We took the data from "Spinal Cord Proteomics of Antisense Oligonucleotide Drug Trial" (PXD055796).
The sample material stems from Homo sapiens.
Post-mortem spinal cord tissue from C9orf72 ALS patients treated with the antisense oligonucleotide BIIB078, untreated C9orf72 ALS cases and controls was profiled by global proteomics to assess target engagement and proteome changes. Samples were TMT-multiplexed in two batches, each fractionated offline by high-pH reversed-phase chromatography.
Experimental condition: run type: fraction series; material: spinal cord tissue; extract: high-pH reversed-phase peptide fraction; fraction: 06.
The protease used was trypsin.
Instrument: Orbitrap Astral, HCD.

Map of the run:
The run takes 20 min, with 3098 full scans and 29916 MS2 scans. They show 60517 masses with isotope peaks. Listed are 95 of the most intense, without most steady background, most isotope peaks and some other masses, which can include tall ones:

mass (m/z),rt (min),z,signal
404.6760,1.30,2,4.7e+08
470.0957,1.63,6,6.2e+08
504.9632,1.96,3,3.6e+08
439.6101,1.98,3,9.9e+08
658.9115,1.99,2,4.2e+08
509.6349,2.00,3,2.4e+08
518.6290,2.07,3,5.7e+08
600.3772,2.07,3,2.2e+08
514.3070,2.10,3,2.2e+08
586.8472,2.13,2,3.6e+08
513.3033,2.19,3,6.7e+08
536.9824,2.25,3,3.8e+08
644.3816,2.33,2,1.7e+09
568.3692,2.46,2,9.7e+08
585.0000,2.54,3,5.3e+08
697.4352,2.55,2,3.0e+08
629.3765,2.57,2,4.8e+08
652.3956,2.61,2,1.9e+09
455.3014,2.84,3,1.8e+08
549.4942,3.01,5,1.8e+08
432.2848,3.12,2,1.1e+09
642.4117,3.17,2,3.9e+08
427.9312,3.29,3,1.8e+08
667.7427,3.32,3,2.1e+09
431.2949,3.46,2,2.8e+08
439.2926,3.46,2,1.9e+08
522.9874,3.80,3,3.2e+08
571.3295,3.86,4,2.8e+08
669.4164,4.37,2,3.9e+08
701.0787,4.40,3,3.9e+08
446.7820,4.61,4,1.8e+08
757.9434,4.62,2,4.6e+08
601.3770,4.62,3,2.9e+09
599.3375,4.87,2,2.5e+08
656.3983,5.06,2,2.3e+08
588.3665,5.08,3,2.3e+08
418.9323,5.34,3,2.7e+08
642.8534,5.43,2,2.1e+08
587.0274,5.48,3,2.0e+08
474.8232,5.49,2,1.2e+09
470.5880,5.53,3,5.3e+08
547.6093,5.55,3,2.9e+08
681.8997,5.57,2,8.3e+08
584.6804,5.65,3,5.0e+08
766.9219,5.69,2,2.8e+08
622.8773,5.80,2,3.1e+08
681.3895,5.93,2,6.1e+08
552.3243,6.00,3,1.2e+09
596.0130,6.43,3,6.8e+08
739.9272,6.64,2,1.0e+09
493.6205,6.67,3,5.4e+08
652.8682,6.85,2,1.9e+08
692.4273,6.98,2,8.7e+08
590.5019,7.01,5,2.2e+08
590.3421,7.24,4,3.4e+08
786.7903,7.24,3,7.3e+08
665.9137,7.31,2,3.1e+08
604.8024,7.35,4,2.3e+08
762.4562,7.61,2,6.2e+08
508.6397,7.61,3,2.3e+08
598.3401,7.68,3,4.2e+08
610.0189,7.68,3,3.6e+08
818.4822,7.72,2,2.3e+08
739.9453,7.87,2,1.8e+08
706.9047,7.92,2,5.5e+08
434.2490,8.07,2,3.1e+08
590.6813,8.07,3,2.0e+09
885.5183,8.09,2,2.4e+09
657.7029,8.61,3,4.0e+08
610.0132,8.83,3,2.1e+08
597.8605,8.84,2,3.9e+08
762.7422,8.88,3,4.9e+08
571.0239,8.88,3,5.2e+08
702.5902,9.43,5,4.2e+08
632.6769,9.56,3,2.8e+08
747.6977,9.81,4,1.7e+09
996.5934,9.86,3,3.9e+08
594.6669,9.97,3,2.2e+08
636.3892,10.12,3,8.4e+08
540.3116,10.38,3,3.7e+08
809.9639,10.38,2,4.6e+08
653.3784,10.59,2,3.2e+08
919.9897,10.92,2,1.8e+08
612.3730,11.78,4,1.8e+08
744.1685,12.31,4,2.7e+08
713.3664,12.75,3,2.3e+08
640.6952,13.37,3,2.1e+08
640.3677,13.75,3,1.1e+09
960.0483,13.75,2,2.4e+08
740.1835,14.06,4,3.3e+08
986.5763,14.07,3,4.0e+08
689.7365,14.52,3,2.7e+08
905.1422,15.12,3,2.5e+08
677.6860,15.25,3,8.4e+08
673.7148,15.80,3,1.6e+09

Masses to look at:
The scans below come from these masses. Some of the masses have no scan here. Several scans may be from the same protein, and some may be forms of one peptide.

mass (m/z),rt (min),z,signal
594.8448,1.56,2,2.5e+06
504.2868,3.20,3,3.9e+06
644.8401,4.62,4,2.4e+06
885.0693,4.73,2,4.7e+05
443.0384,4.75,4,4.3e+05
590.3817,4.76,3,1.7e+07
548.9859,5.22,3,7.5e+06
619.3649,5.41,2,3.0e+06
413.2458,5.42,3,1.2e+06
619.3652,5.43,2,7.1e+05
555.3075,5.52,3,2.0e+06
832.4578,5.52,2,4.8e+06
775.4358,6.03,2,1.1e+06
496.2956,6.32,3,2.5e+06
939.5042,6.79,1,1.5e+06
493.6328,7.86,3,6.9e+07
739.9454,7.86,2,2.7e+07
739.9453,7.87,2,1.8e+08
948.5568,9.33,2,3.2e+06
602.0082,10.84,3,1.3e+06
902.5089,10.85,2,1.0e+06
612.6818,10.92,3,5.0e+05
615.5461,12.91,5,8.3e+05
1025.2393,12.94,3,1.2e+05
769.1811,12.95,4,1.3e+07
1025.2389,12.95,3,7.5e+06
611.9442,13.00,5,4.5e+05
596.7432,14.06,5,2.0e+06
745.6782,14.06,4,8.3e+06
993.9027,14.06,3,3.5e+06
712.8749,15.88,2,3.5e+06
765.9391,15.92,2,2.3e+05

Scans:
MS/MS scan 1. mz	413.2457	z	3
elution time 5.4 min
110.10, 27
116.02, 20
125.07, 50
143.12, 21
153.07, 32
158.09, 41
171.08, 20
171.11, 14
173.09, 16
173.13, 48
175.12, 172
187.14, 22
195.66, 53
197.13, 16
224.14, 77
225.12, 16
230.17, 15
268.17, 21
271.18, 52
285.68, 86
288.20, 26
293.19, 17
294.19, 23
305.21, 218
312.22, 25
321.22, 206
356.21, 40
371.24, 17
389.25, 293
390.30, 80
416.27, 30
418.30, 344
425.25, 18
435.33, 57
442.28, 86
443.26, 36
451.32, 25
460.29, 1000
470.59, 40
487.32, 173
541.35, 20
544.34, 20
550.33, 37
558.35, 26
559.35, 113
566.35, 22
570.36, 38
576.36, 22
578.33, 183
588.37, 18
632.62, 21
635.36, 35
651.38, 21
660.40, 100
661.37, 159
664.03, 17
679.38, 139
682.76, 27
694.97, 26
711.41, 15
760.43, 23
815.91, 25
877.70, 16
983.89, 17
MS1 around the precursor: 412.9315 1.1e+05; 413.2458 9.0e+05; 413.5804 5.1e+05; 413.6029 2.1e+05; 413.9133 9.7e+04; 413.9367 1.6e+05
Peak assignments:
mz,ion
143.12,internal VA-CO
158.09,y(1)-NH3
171.11,internal VA
173.09,internal AT
175.12,y(1)
271.18,y(2)-NH3
288.20,y(2)
305.21,intact tag
371.24,y(3)-H2O
389.25,y(3)
390.30,a(1)
418.30,b(1)
442.28,y(4)-H2O
443.26,y(4)-NH3
460.29,y(4)
541.35,y(5)-H2O
550.33,a(2)
559.35,y(5)
578.33,b(2)
651.38,a(3)
660.40,y(6)
661.37,b(3)-H2O
679.38,b(3)
760.43,b(4)-H2O
Match: [+304.2071]-LC[+57.0215]TVATLR [secure]
From: Albumin (ALB, P02768)

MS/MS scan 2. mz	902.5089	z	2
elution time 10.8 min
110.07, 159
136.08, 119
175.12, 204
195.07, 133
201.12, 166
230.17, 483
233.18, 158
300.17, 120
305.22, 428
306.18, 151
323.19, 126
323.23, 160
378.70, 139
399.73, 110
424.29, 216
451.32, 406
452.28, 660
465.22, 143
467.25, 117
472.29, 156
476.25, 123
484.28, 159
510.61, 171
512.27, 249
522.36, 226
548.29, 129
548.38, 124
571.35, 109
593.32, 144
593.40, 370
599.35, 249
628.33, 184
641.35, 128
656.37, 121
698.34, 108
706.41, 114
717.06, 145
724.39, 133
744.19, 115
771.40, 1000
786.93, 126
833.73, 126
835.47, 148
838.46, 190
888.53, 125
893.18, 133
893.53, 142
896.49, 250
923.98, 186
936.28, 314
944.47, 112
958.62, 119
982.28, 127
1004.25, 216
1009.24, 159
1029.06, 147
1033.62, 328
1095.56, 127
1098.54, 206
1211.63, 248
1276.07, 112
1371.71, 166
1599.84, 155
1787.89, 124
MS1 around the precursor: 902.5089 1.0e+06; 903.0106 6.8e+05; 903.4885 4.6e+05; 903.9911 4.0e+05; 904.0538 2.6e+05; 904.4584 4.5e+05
Peak assignments:
mz,ion
305.22,intact tag
424.29,a(1)
451.32,y(1)
452.28,b(1)
512.27,internal PTELA
522.36,y(2)
571.35,a(2)
593.40,y(3)
599.35,b(2)
656.37,b(3)
771.40,b(4)
1033.62,y(7)
1098.54,b(7)
1211.63,b(8)
Match: [+304.2071]-FFGDPTELAAK[+304.2071] [secure]
From: Spectrin beta chain, non-erythrocytic 4 (SPTBN4, Q9H254)

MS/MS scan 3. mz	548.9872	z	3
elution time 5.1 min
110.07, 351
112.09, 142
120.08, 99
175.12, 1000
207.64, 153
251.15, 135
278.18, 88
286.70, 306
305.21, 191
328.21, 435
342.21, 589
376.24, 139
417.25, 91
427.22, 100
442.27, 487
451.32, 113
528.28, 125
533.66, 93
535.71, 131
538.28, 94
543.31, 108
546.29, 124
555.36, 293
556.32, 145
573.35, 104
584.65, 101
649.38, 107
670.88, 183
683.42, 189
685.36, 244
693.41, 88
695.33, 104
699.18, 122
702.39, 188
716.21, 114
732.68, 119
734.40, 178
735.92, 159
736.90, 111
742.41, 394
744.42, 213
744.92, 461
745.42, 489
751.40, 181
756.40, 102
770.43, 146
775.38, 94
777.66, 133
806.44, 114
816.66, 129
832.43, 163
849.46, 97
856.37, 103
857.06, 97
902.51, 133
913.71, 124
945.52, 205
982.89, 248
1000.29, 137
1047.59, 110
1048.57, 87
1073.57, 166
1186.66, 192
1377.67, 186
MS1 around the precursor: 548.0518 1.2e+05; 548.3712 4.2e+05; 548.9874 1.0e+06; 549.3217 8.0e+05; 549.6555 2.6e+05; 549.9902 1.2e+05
Peak assignments:
mz,ion
110.07,immonium H
112.09,immonium R-NH3
120.08,immonium F
175.12,y(1)
278.18,b(2)++
305.21,intact tag
342.21,b(3)++
442.27,b(1)
528.28,internal EELR
543.31,precursor-NH3+++
555.36,b(2)
556.32,y(4)-NH3
573.35,y(4)
683.42,b(3)
685.36,y(5)-NH3
702.39,y(5)
735.92,b(9)++
832.43,y(6)-NH3
849.46,y(6)
945.52,y(7)-NH3
1073.57,y(8)-NH3
1186.66,y(9)-NH3
Match: [+304.2071]-HLQLFEELRR [secure]
From: Pyruvate kinase PKM (PKM, P14618)

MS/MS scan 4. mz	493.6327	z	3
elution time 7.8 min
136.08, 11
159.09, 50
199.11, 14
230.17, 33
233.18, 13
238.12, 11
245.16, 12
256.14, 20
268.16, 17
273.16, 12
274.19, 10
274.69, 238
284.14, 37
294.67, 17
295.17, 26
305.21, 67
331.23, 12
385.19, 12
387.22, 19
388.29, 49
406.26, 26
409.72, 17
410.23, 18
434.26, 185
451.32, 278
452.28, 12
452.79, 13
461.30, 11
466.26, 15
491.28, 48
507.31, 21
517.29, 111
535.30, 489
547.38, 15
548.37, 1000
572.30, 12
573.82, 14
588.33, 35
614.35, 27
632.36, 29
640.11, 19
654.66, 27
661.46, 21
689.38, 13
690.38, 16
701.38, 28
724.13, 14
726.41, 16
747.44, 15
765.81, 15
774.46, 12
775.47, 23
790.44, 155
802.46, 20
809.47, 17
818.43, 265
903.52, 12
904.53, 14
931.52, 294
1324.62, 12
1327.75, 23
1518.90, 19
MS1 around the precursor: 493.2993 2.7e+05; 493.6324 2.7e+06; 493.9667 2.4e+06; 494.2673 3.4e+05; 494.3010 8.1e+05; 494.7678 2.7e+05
Peak assignments:
mz,ion
159.09,immonium W
199.11,internal TP
256.14,internal PW-CO
274.69,y(2)++
284.14,internal PW
305.21,intact tag
331.23,y(3)++
385.19,internal TPW
406.26,a(1)
434.26,b(1)
451.32,y(1)
507.31,a(2)
517.29,b(2)-H2O
535.30,b(2)
548.37,y(2)
614.35,b(3)-H2O
632.36,b(3)
661.46,y(3)
790.44,a(4)
818.43,b(4)
931.52,b(5)
Match: [+304.2071]-ETPWLPK[+304.2071] [secure]
From: Protein-arginine deiminase type-2 (PADI2, Q9Y2J8)

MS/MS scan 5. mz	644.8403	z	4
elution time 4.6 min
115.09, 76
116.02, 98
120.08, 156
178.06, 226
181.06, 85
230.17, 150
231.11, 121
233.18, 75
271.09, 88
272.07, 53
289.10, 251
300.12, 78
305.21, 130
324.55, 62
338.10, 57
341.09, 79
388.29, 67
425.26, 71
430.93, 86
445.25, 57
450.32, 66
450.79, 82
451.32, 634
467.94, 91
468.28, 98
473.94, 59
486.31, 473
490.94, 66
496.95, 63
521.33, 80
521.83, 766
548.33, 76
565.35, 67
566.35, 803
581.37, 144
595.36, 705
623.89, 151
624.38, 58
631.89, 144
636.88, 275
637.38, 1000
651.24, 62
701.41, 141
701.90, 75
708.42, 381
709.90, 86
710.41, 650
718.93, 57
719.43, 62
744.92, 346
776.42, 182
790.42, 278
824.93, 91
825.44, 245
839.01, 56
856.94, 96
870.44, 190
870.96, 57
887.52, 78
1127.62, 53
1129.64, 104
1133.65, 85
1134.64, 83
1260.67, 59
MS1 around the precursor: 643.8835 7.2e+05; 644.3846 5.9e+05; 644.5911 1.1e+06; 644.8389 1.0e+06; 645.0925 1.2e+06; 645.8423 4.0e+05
Peak assignments:
mz,ion
120.08,immonium F
289.10,internal C[+57.0215]Q
305.21,intact tag
450.79,b(2)++
451.32,y(1)
468.28,b(1)
486.31,b(3)++
521.83,b(4)++
548.33,y(2)-H2O
566.35,y(2)
595.36,b(5)++
636.88,b(6)-H2O++
637.38,y(3)
708.42,y(4)
710.41,b(7)++
790.42,b(8)++
870.44,b(9)++
Match: [+304.2071]-YK[+304.2071]AAFTEC[+57.0215]C[+57.0215]QAADK[+304.2071] picked at isotope +1 [secure]
From: Albumin (ALB, P02768)

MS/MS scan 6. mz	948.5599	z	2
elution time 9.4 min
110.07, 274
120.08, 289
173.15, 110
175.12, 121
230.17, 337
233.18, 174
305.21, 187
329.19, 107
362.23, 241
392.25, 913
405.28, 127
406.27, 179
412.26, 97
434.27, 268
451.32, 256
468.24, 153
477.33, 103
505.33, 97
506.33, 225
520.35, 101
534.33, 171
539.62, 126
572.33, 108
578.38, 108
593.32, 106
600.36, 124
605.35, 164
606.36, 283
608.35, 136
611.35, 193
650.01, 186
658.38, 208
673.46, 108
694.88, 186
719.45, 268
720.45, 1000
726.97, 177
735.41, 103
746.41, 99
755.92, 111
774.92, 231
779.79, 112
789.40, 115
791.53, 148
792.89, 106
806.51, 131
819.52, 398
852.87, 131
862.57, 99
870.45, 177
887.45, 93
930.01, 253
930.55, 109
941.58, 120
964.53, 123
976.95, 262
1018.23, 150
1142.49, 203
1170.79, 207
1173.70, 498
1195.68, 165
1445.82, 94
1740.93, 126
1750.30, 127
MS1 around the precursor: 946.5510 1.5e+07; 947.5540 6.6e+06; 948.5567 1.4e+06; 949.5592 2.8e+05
Peak assignments:
mz,ion
305.21,intact tag
392.25,b(1)
451.32,y(1)
477.33,a(2)
505.33,b(2)
611.35,y(2)
819.52,y(4)-H2O
930.55,b(6)
1195.68,y(7)
1445.82,b(10)
Match: [+304.2071]-SIPVTQELIC[+57.0215]K[+304.2071] [favoured]
From: Inositol 1,4,5-trisphosphate-gated calcium channel ITPR1 (ITPR1, Q14643), if the peptide is right

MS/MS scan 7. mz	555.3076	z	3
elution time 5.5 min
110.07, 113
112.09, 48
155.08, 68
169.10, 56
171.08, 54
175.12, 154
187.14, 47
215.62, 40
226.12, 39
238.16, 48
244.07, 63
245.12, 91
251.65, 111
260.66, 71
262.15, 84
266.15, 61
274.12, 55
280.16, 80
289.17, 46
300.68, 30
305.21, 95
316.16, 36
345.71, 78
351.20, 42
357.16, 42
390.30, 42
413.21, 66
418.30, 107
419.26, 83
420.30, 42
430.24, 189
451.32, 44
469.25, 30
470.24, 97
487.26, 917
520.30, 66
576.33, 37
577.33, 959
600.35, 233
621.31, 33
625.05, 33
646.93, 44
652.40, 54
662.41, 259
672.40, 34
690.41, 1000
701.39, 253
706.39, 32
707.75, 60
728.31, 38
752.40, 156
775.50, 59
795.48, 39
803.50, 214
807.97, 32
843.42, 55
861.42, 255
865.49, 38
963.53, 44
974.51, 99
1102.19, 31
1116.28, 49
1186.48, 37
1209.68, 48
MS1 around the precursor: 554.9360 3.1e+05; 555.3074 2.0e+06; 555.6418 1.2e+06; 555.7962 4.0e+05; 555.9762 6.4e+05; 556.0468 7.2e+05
Peak assignments:
mz,ion
112.09,immonium R-NH3
155.08,internal GP
169.10,internal PA
175.12,y(1)
215.62,y(4)++
226.12,internal GPA
245.12,y(2)-NH3
262.15,y(2)
274.12,internal IC[+57.0215]
305.21,intact tag
316.16,y(3)-NH3
351.20,y(7)++
413.21,y(4)-NH3
419.26,b(1)
430.24,y(4)
469.25,y(5)-H2O
470.24,y(5)-NH3
487.26,y(5)
520.30,b(2)
577.33,b(3)
600.35,y(6)
662.41,a(4)
672.40,b(4)-H2O
690.41,b(4)
701.39,y(7)
775.50,a(5)
803.50,b(5)
843.42,y(8)-H2O
861.42,y(8)
963.53,b(6)
974.51,y(9)
Match: [+304.2071]-NTGIIC[+57.0215]TIGPASR [secure]
From: Pyruvate kinase PKM (PKM, P14618)

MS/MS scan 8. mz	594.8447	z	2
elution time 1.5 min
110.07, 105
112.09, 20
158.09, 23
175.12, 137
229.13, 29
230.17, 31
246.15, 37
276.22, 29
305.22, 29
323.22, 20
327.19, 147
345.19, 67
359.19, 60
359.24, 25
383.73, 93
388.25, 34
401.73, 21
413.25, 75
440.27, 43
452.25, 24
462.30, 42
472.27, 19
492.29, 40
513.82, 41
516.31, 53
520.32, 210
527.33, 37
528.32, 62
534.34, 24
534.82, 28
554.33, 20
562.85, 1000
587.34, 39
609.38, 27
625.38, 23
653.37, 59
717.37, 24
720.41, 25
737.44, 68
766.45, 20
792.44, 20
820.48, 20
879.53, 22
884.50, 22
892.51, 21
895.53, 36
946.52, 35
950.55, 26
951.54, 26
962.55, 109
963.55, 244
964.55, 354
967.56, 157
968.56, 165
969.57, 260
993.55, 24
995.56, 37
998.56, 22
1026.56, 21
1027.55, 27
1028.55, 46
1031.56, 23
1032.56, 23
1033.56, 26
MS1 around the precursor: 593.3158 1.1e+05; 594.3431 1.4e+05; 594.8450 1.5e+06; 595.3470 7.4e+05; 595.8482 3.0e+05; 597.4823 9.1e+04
Peak assignments:
mz,ion
110.07,immonium H
112.09,immonium R-NH3
158.09,y(1)-NH3
175.12,y(1)
229.13,y(2)-NH3
246.15,y(2)
305.22,intact tag
359.24,y(3)
452.25,b(1)
472.27,b(5)++
516.31,b(2)-CH4SO
562.85,precursor-CH4SO++
609.38,y(5)
653.37,b(3)-CH4SO
717.37,b(3)
720.41,y(6)-NH3
737.44,y(6)
766.45,b(4)-CH4SO
879.53,b(5)-CH4SO
Match: [+304.2071]-M[+15.9949]QHLIAR [probable]
From: Pyruvate kinase PKM (PKM, P14618)

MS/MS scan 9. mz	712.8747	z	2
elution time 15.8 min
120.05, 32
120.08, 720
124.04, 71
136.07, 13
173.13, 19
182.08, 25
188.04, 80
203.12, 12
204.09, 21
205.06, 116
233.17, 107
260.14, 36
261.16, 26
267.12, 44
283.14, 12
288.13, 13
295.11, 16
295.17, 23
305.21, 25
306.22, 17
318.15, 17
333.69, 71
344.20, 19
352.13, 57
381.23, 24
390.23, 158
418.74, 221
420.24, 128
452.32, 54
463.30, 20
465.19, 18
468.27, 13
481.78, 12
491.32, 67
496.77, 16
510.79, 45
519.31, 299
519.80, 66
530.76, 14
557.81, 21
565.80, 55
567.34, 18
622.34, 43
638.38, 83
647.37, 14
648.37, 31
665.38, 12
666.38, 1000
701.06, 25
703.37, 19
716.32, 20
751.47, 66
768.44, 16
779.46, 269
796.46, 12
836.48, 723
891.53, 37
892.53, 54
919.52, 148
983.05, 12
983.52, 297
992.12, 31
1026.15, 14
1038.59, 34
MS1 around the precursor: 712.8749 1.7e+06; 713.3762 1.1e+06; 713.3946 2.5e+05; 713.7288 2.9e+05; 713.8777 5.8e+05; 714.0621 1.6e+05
Peak assignments:
mz,ion
120.08,immonium F
136.07,immonium Y
182.08,y(1)
205.06,internal GM[+15.9949]
233.17,internal FL-CO
261.16,internal FL
267.12,internal M[+15.9949]F-CO
295.11,internal M[+15.9949]F
295.17,y(2)
305.21,intact tag
318.15,internal LGM[+15.9949]
352.13,internal GM[+15.9949]F
420.24,b(1)
491.32,a(2)
519.31,b(2)
638.38,a(3)
666.38,b(3)
751.47,a(4)
779.46,b(4)
836.48,b(5)
919.52,b(6)-CH4SO
983.52,b(6)
Match: [+304.2071]-DVFLGM[+15.9949]FLY [secure]
From: Albumin (ALB, P02768)

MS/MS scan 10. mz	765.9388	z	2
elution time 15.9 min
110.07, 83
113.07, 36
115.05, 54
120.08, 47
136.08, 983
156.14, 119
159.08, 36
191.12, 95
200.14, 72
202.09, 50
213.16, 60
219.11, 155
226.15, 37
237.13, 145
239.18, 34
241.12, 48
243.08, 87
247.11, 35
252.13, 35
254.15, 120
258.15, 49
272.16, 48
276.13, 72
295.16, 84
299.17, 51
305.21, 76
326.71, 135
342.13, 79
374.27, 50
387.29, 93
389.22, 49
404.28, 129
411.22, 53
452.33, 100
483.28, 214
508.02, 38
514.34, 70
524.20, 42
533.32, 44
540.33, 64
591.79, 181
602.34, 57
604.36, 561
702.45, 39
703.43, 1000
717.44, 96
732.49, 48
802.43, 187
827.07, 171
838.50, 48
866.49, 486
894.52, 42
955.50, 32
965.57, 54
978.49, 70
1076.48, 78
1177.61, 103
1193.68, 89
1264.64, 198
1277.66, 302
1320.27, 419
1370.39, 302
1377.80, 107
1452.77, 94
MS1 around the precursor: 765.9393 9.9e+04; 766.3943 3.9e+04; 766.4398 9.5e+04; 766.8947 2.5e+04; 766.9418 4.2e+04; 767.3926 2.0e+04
Peak assignments:
mz,ion
136.08,immonium Y
254.15,internal LGT-H2O
272.16,internal LGT
295.16,y(2)
305.21,intact tag
404.28,b(1)
533.32,b(2)
604.36,b(3)
703.43,b(4)
838.50,a(5)
866.49,b(5)
965.57,b(6)
Match: [+304.2071]-VEAVYVLGTYL [secure]
From: Protein-arginine deiminase type-2 (PADI2, Q9Y2J8)

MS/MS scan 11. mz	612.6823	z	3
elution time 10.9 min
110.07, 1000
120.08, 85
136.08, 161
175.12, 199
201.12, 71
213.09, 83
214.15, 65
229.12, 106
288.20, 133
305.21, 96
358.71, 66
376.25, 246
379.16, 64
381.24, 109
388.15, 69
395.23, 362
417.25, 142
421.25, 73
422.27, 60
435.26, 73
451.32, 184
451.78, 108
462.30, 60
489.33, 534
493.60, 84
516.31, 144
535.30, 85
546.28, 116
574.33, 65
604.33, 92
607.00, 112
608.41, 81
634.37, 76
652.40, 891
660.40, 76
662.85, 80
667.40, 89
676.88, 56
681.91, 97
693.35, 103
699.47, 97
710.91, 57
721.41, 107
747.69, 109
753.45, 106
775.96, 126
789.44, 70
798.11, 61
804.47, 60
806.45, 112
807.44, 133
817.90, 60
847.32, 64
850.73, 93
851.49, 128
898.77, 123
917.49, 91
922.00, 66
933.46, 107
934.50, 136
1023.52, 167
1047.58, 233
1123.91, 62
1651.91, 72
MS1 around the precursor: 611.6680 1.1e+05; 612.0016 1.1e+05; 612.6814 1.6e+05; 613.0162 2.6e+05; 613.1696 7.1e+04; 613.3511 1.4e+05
Peak assignments:
mz,ion
110.07,immonium H
120.08,immonium F
136.08,immonium Y
175.12,y(1)
288.20,y(2)
305.21,intact tag
376.25,b(1)
395.23,b(4)++
417.25,y(3)
451.78,b(5)++
489.33,b(2)
546.28,y(4)
607.00,precursor-NH3+++
652.40,b(3)
693.35,y(5)
934.50,y(7)
1047.58,y(8)
Match: [+304.2071]-AIYHLQLFEELR [secure]
From: Pyruvate kinase PKM (PKM, P14618)

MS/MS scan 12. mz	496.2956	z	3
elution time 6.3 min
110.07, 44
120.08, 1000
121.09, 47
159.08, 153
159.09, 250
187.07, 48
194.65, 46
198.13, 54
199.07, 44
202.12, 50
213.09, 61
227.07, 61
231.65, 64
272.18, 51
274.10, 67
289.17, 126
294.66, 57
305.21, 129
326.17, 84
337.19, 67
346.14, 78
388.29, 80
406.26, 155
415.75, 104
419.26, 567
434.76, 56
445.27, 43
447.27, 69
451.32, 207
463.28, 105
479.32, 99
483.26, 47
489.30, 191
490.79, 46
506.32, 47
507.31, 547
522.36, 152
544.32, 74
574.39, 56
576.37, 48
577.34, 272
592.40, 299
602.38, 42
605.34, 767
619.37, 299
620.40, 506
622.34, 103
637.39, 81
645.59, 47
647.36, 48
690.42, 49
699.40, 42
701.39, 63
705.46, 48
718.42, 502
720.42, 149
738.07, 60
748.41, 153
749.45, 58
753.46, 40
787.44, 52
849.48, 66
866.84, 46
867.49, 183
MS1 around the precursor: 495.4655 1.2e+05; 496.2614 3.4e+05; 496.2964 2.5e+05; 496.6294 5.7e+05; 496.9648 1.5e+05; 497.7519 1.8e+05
Peak assignments:
mz,ion
120.08,immonium F
199.07,internal TD[-18.0106]
305.21,intact tag
346.14,internal FTD[-18.0106]
406.26,b(1)
451.32,y(1)
479.32,a(2)
489.30,b(2)-H2O
490.79,y(6)++
507.31,b(2)
522.36,y(2)
592.40,a(3)
602.38,b(3)-H2O
619.37,y(3)
620.40,b(3)
720.42,y(4)
749.45,b(4)-H2O
849.48,y(5)-H2O
867.49,y(5)
Match: [+304.2071]-TTIFTD[-18.0106]AK[+304.2071] [uncertain]; or [+304.2071]-TTIFT[-18.0106]DAK[+304.2071] [outside chance]
From: Elongin-B (ELOB, Q15370)

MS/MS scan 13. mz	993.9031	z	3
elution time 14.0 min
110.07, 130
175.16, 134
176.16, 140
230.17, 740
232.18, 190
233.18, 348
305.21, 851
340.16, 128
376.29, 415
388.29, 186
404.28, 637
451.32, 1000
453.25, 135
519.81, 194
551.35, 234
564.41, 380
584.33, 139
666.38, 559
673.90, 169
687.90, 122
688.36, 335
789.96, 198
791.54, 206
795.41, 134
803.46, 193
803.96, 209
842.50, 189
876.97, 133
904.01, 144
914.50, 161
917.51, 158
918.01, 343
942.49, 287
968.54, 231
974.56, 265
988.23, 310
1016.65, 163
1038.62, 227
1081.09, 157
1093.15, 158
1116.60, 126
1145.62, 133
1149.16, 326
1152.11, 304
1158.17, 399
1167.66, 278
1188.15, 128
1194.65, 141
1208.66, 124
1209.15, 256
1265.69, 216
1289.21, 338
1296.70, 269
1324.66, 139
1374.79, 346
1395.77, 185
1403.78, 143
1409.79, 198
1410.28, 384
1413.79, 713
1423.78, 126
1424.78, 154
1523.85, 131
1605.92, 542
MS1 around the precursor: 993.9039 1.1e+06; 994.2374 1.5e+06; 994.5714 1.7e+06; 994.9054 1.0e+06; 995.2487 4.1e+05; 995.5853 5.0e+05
Peak assignments:
mz,ion
305.21,intact tag
340.16,internal PQN
376.29,a(1)
404.28,b(1)
451.32,y(1)
453.25,internal PQNL
551.35,b(2)
564.41,y(2)
584.33,y(7)++
666.38,b(3)
687.90,b(6)++
791.54,y(4)
795.41,b(4)
803.46,y(11)++
803.96,y(11)++ isotope
842.50,b(9)++
942.49,b(5)
988.23,precursor-NH3+++
1016.65,y(6)
1093.15,y(13)++
1149.16,y(14)-NH3++
1152.11,b(14)++
1167.66,y(7)
1208.66,b(15)++
1296.70,y(8)
1374.79,b(6)
1395.77,y(9)
1605.92,y(11)
Match: [+304.2071]-VFDEFK[+304.2071]PLVEEPQNLIK[+304.2071] plus a sodium ion in place of a proton (+21.982 Da), site not determined [probable]
From: Albumin (ALB, P02768)

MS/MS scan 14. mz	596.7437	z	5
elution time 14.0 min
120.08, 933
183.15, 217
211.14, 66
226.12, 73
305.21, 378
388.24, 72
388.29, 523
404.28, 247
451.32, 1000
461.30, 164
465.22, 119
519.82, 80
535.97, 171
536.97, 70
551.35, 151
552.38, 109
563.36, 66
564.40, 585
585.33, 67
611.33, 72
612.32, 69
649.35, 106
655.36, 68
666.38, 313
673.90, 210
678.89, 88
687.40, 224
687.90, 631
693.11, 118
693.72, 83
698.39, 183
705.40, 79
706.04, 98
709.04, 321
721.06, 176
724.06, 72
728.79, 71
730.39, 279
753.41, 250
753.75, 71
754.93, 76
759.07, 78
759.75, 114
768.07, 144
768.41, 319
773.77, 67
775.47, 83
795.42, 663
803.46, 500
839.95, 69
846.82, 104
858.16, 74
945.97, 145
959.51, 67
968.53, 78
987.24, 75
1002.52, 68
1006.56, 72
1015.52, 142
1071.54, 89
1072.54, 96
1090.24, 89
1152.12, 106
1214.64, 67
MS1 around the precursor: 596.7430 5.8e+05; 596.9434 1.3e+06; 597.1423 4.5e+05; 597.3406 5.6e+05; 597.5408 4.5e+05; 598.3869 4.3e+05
The same neutral mass as scan 13, at another charge and at about the same time. Shared peaks include that scan's b(2), b(3), b(4), b(6)++, b(14)++, y(1), y(2) and y(11)++.
Peak assignments:
mz,ion
120.08,immonium F
183.15,internal PL-CO
211.14,internal PL
226.12,internal PQ
305.21,intact tag
404.28,b(1)
451.32,y(1)
551.35,b(2)
564.40,y(2)
666.38,b(3)
678.89,b(6)-H2O++
687.90,b(6)++
698.39,y(9)++
754.93,y(10)++
795.42,b(4)
803.46,y(11)++
1152.12,b(14)++
Match: [+304.2071]-VFDEFK[+304.2071]PLVEEPQNLIK[+304.2071] plus a sodium ion in place of a proton (+21.982 Da), site not determined [probable]
From: Albumin (ALB, P02768)

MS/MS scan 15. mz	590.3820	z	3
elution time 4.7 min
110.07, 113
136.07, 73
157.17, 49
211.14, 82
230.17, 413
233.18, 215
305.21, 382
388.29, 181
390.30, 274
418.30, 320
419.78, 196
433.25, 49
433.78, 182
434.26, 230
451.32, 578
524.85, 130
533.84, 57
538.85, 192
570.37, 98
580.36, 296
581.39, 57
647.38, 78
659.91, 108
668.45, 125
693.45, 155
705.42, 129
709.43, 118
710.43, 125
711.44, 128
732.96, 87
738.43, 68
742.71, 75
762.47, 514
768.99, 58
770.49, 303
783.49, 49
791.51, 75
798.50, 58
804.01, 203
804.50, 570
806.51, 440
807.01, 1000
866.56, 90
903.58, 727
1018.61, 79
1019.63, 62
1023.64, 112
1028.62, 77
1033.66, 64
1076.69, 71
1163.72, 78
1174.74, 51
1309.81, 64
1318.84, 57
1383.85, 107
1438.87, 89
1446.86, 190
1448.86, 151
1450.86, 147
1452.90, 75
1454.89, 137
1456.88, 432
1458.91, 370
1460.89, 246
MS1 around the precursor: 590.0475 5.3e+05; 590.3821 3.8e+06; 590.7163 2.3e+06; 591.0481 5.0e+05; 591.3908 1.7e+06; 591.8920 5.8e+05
Peak assignments:
mz,ion
305.21,intact tag
433.78,b(2)++
434.26,b(1)
451.32,y(1)
538.85,b(4)++
580.36,y(2)
659.91,b(6)++
668.45,y(6)++
693.45,y(3)
866.56,b(2)
903.58,y(5)
1076.69,b(4)
1318.84,b(6)
Match: [+304.2071]-EK[+304.2071]PLLEK[+304.2071] [probable]
From: Albumin (ALB, P02768)

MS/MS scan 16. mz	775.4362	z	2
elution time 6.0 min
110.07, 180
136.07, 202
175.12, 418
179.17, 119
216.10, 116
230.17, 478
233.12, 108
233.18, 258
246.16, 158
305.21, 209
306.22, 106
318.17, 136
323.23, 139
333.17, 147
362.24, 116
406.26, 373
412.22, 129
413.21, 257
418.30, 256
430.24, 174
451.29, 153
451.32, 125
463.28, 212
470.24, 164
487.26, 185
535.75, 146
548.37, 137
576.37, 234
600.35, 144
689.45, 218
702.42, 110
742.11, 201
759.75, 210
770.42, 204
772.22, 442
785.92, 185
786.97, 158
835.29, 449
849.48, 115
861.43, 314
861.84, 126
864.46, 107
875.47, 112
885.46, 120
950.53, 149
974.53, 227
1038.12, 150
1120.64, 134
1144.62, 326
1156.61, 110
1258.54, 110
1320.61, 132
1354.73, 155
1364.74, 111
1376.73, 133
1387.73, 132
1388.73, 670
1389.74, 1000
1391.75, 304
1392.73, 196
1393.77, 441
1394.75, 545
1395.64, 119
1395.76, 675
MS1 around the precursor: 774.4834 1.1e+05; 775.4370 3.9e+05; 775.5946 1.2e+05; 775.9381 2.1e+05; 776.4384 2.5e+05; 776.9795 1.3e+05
Compared with scan 7, the neutral mass is about 114.04 Da lighter. Recurring here: scan 7's y(1), y(4), y(5), y(6) and y(8). Moved by the same mass: that scan's b(2) to 406.26 (b(1) here), b(3) to 463.28 (b(2) here), b(4) to 576.37 (b(3) here), b(5) to 689.45 (b(4) here), b(6) to 849.48 (b(5) here).
Peak assignments:
mz,ion
175.12,y(1)
305.21,intact tag
406.26,b(1)
413.21,y(4)-NH3
430.24,y(4)
463.28,b(2)
470.24,y(5)-NH3
487.26,y(5)
548.37,a(3)
576.37,b(3)
600.35,y(6)
689.45,b(4)
849.48,b(5)
861.43,y(8)
950.53,b(6)
1120.64,b(8)
1144.62,y(11)
Match: [+304.2071]-TGIIC[+57.0215]TIGPASR [secure]
From: Pyruvate kinase PKM (PKM, P14618)

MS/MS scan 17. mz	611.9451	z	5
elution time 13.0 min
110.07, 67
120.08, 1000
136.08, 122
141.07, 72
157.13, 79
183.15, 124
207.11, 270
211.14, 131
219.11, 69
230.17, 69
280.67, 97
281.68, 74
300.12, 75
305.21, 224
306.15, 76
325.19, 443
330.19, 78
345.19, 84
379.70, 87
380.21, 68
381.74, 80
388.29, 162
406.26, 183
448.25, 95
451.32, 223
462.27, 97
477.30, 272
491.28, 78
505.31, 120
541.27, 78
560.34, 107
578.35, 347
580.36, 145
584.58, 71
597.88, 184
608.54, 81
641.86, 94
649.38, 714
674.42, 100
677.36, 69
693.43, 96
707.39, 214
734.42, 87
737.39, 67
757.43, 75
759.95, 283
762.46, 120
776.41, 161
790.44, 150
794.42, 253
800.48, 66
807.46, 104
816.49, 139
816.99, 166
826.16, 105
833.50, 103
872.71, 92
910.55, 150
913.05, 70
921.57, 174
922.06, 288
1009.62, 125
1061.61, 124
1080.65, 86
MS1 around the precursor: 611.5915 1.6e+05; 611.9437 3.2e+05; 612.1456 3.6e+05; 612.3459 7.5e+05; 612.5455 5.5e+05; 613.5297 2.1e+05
Peak assignments:
mz,ion
120.08,immonium F
136.08,immonium Y
183.15,internal PI-CO
211.14,internal PI
219.11,internal FA
305.21,intact tag
306.15,internal SFA
325.19,y(3)++
381.74,y(4)++
406.26,b(1)
451.32,y(1)
477.30,b(2)
560.34,b(3)-H2O
578.35,b(3)
608.54,precursor-NH3^5
649.38,y(3)
707.39,b(4)
759.95,y(11)++
762.46,y(4)
776.41,b(5)-H2O
794.42,b(5)
816.49,y(12)++
816.99,y(12)++ isotope
833.50,y(5)
913.05,y(14)-NH3++
921.57,y(14)++
922.06,y(14)++ isotope
Match: [+304.2071]-TATESFASDPILYRPVAVALDT[-18.0106]K[+304.2071] [uncertain]; or [+304.2071]-TATESFASDPILYRPVAVALD[-18.0106]TK[+304.2071] [outside chance]
From: Pyruvate kinase PKM (PKM, P14618)

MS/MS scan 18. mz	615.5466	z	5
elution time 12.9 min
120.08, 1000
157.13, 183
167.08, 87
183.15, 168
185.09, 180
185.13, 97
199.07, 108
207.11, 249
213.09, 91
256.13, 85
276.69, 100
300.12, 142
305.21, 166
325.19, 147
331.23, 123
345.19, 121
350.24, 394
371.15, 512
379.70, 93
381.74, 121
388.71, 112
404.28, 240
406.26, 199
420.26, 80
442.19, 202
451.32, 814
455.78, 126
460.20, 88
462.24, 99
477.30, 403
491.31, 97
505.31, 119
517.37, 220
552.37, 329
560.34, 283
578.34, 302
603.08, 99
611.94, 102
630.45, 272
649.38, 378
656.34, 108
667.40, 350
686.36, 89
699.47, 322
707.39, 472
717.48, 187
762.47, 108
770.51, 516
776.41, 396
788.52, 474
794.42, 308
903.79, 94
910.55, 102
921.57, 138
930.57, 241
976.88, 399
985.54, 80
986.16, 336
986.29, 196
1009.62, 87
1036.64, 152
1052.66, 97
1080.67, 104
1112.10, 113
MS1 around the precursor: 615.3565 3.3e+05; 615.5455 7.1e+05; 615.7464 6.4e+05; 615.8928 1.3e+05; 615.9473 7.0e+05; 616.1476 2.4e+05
Peak assignments:
mz,ion
120.08,immonium F
157.13,internal AL-CO
185.09,internal DP-CO
185.13,internal AL
213.09,internal DP
276.69,y(2)++
300.12,internal SDP
305.21,intact tag
325.19,y(3)-H2O++
371.15,internal ASDP
381.74,y(4)-H2O++
406.26,b(1)
451.32,y(1)
477.30,b(2)
552.37,y(2)
560.34,b(3)-H2O
578.34,b(3)
611.94,precursor-H2O^5
649.38,y(3)-H2O
667.40,y(3)
707.39,b(4)
762.47,y(4)-H2O
776.41,b(5)-H2O
794.42,b(5)
930.57,y(14)++
1112.10,b(18)++
Match: [+304.2071]-TATESFASDPILYRPVAVALDTK[+304.2071] [probable]
From: Pyruvate kinase PKM (PKM, P14618)

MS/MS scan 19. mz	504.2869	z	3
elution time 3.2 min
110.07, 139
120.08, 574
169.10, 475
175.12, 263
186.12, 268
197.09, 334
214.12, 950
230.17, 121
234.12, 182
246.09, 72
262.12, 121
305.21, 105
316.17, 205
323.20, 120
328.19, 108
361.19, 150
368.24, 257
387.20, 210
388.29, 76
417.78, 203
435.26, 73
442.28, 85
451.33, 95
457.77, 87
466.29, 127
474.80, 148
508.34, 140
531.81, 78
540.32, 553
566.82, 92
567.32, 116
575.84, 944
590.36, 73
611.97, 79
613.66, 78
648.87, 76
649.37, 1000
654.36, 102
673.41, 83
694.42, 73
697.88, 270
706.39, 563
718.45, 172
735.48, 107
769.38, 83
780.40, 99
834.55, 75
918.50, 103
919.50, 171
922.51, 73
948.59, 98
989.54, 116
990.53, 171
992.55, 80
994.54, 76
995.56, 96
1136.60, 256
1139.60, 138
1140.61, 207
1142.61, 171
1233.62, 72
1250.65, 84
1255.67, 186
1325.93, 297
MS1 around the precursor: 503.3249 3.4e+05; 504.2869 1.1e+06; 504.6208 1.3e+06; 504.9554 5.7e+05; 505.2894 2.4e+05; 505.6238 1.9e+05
Peak assignments:
mz,ion
120.08,immonium F
175.12,y(1)
186.12,a(2)
197.09,b(2)-NH3
214.12,b(2)
234.12,internal NF-CO
262.12,internal NF
305.21,intact tag
361.19,b(3)
368.24,y(4)++
417.78,y(5)++
466.29,y(6)-NH3++
474.80,y(6)++
531.81,y(7)-NH3++
540.32,y(7)++
567.32,y(8)-NH3++
575.84,y(8)++
649.37,y(9)++
697.88,y(10)-NH3++
706.39,y(10)++
718.45,y(4)-NH3
735.48,y(4)
834.55,y(5)
948.59,y(6)
Match: VNFAMNVGK[+304.2071]AR [secure]
From: Pyruvate kinase PKM (PKM, P14618)

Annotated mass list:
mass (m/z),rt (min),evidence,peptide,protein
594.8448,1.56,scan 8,[+304.2071]-M[+15.9949]QHLIAR,PKM
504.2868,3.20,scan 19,VNFAMNVGK[+304.2071]AR,PKM
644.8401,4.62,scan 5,[+304.2071]-YK[+304.2071]AAFTEC[+57.0215]C[+57.0215]QAADK[+304.2071] picked at isotope +1,ALB
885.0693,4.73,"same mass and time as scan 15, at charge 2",[+304.2071]-EK[+304.2071]PLLEK[+304.2071],ALB
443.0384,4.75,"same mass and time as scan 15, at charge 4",[+304.2071]-EK[+304.2071]PLLEK[+304.2071],ALB
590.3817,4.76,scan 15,[+304.2071]-EK[+304.2071]PLLEK[+304.2071],ALB
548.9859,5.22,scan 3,[+304.2071]-HLQLFEELRR,PKM
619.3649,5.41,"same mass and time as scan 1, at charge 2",[+304.2071]-LC[+57.0215]TVATLR,ALB
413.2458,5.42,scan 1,[+304.2071]-LC[+57.0215]TVATLR,ALB
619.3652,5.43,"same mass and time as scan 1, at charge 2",[+304.2071]-LC[+57.0215]TVATLR,ALB
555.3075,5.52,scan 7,[+304.2071]-NTGIIC[+57.0215]TIGPASR,PKM
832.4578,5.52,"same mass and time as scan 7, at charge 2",[+304.2071]-NTGIIC[+57.0215]TIGPASR,PKM
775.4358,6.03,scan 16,[+304.2071]-TGIIC[+57.0215]TIGPASR,PKM
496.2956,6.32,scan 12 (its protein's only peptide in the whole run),[+304.2071]-TTIFTD[-18.0106]AK[+304.2071] (site uncertain),ELOB (rests on one peptide)
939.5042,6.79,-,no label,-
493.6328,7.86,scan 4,[+304.2071]-ETPWLPK[+304.2071],PADI2
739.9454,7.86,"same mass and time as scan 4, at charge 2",[+304.2071]-ETPWLPK[+304.2071],PADI2
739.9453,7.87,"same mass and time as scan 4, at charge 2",[+304.2071]-ETPWLPK[+304.2071],PADI2
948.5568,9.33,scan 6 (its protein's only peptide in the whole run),[+304.2071]-SIPVTQELIC[+57.0215]K[+304.2071] (uncertain),"ITPR1, if the peptide is right (rests on one peptide)"
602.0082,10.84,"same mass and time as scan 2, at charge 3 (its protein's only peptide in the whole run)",[+304.2071]-FFGDPTELAAK[+304.2071],SPTBN4 (rests on one peptide)
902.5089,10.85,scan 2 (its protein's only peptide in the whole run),[+304.2071]-FFGDPTELAAK[+304.2071],SPTBN4 (rests on one peptide)
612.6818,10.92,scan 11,[+304.2071]-AIYHLQLFEELR,PKM
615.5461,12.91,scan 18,[+304.2071]-TATESFASDPILYRPVAVALDTK[+304.2071],PKM
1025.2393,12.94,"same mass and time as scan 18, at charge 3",[+304.2071]-TATESFASDPILYRPVAVALDTK[+304.2071],PKM
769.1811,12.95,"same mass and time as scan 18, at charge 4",[+304.2071]-TATESFASDPILYRPVAVALDTK[+304.2071],PKM
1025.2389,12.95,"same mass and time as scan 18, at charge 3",[+304.2071]-TATESFASDPILYRPVAVALDTK[+304.2071],PKM
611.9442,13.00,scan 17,[+304.2071]-TATESFASDPILYRPVAVALDT[-18.0106]K[+304.2071] (site uncertain),PKM
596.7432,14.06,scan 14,[+304.2071]-VFDEFK[+304.2071]PLVEEPQNLIK[+304.2071] with a sodium ion in place of a proton (+21.982 Da); the site is not settled,ALB
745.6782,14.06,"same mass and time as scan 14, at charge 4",[+304.2071]-VFDEFK[+304.2071]PLVEEPQNLIK[+304.2071] + a sodium ion in place of a proton (+21.982 Da) (site open),ALB
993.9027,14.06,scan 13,"[+304.2071]-VFDEFK[+304.2071]PLVEEPQNLIK[+304.2071] and a sodium ion in place of a proton (+21.982 Da), position not fixed by the fragments",ALB
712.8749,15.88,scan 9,[+304.2071]-DVFLGM[+15.9949]FLY,ALB
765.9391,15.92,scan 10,[+304.2071]-VEAVYVLGTYL,PADI2

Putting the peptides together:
- Scans 1, 5, 9, 13, 14 and 15: 5 peptides of Albumin (ALB, P02768). These scans cover residues 98-105, 185-198, 304-310, 348-356 and 397-413 of its 609 residues.
- Scans 3, 7, 8, 11, 16, 17, 18 and 19: 7 peptides of Pyruvate kinase PKM (PKM, P14618). These scans cover residues 44-56, 93-115, 377-383, 388-400 and 490-500 of its 531 residues.
- Scans 4 and 10: 2 peptides of Protein-arginine deiminase type-2 (PADI2, Q9Y2J8). These scans cover residues 15-25 and 158-164 of its 665 residues.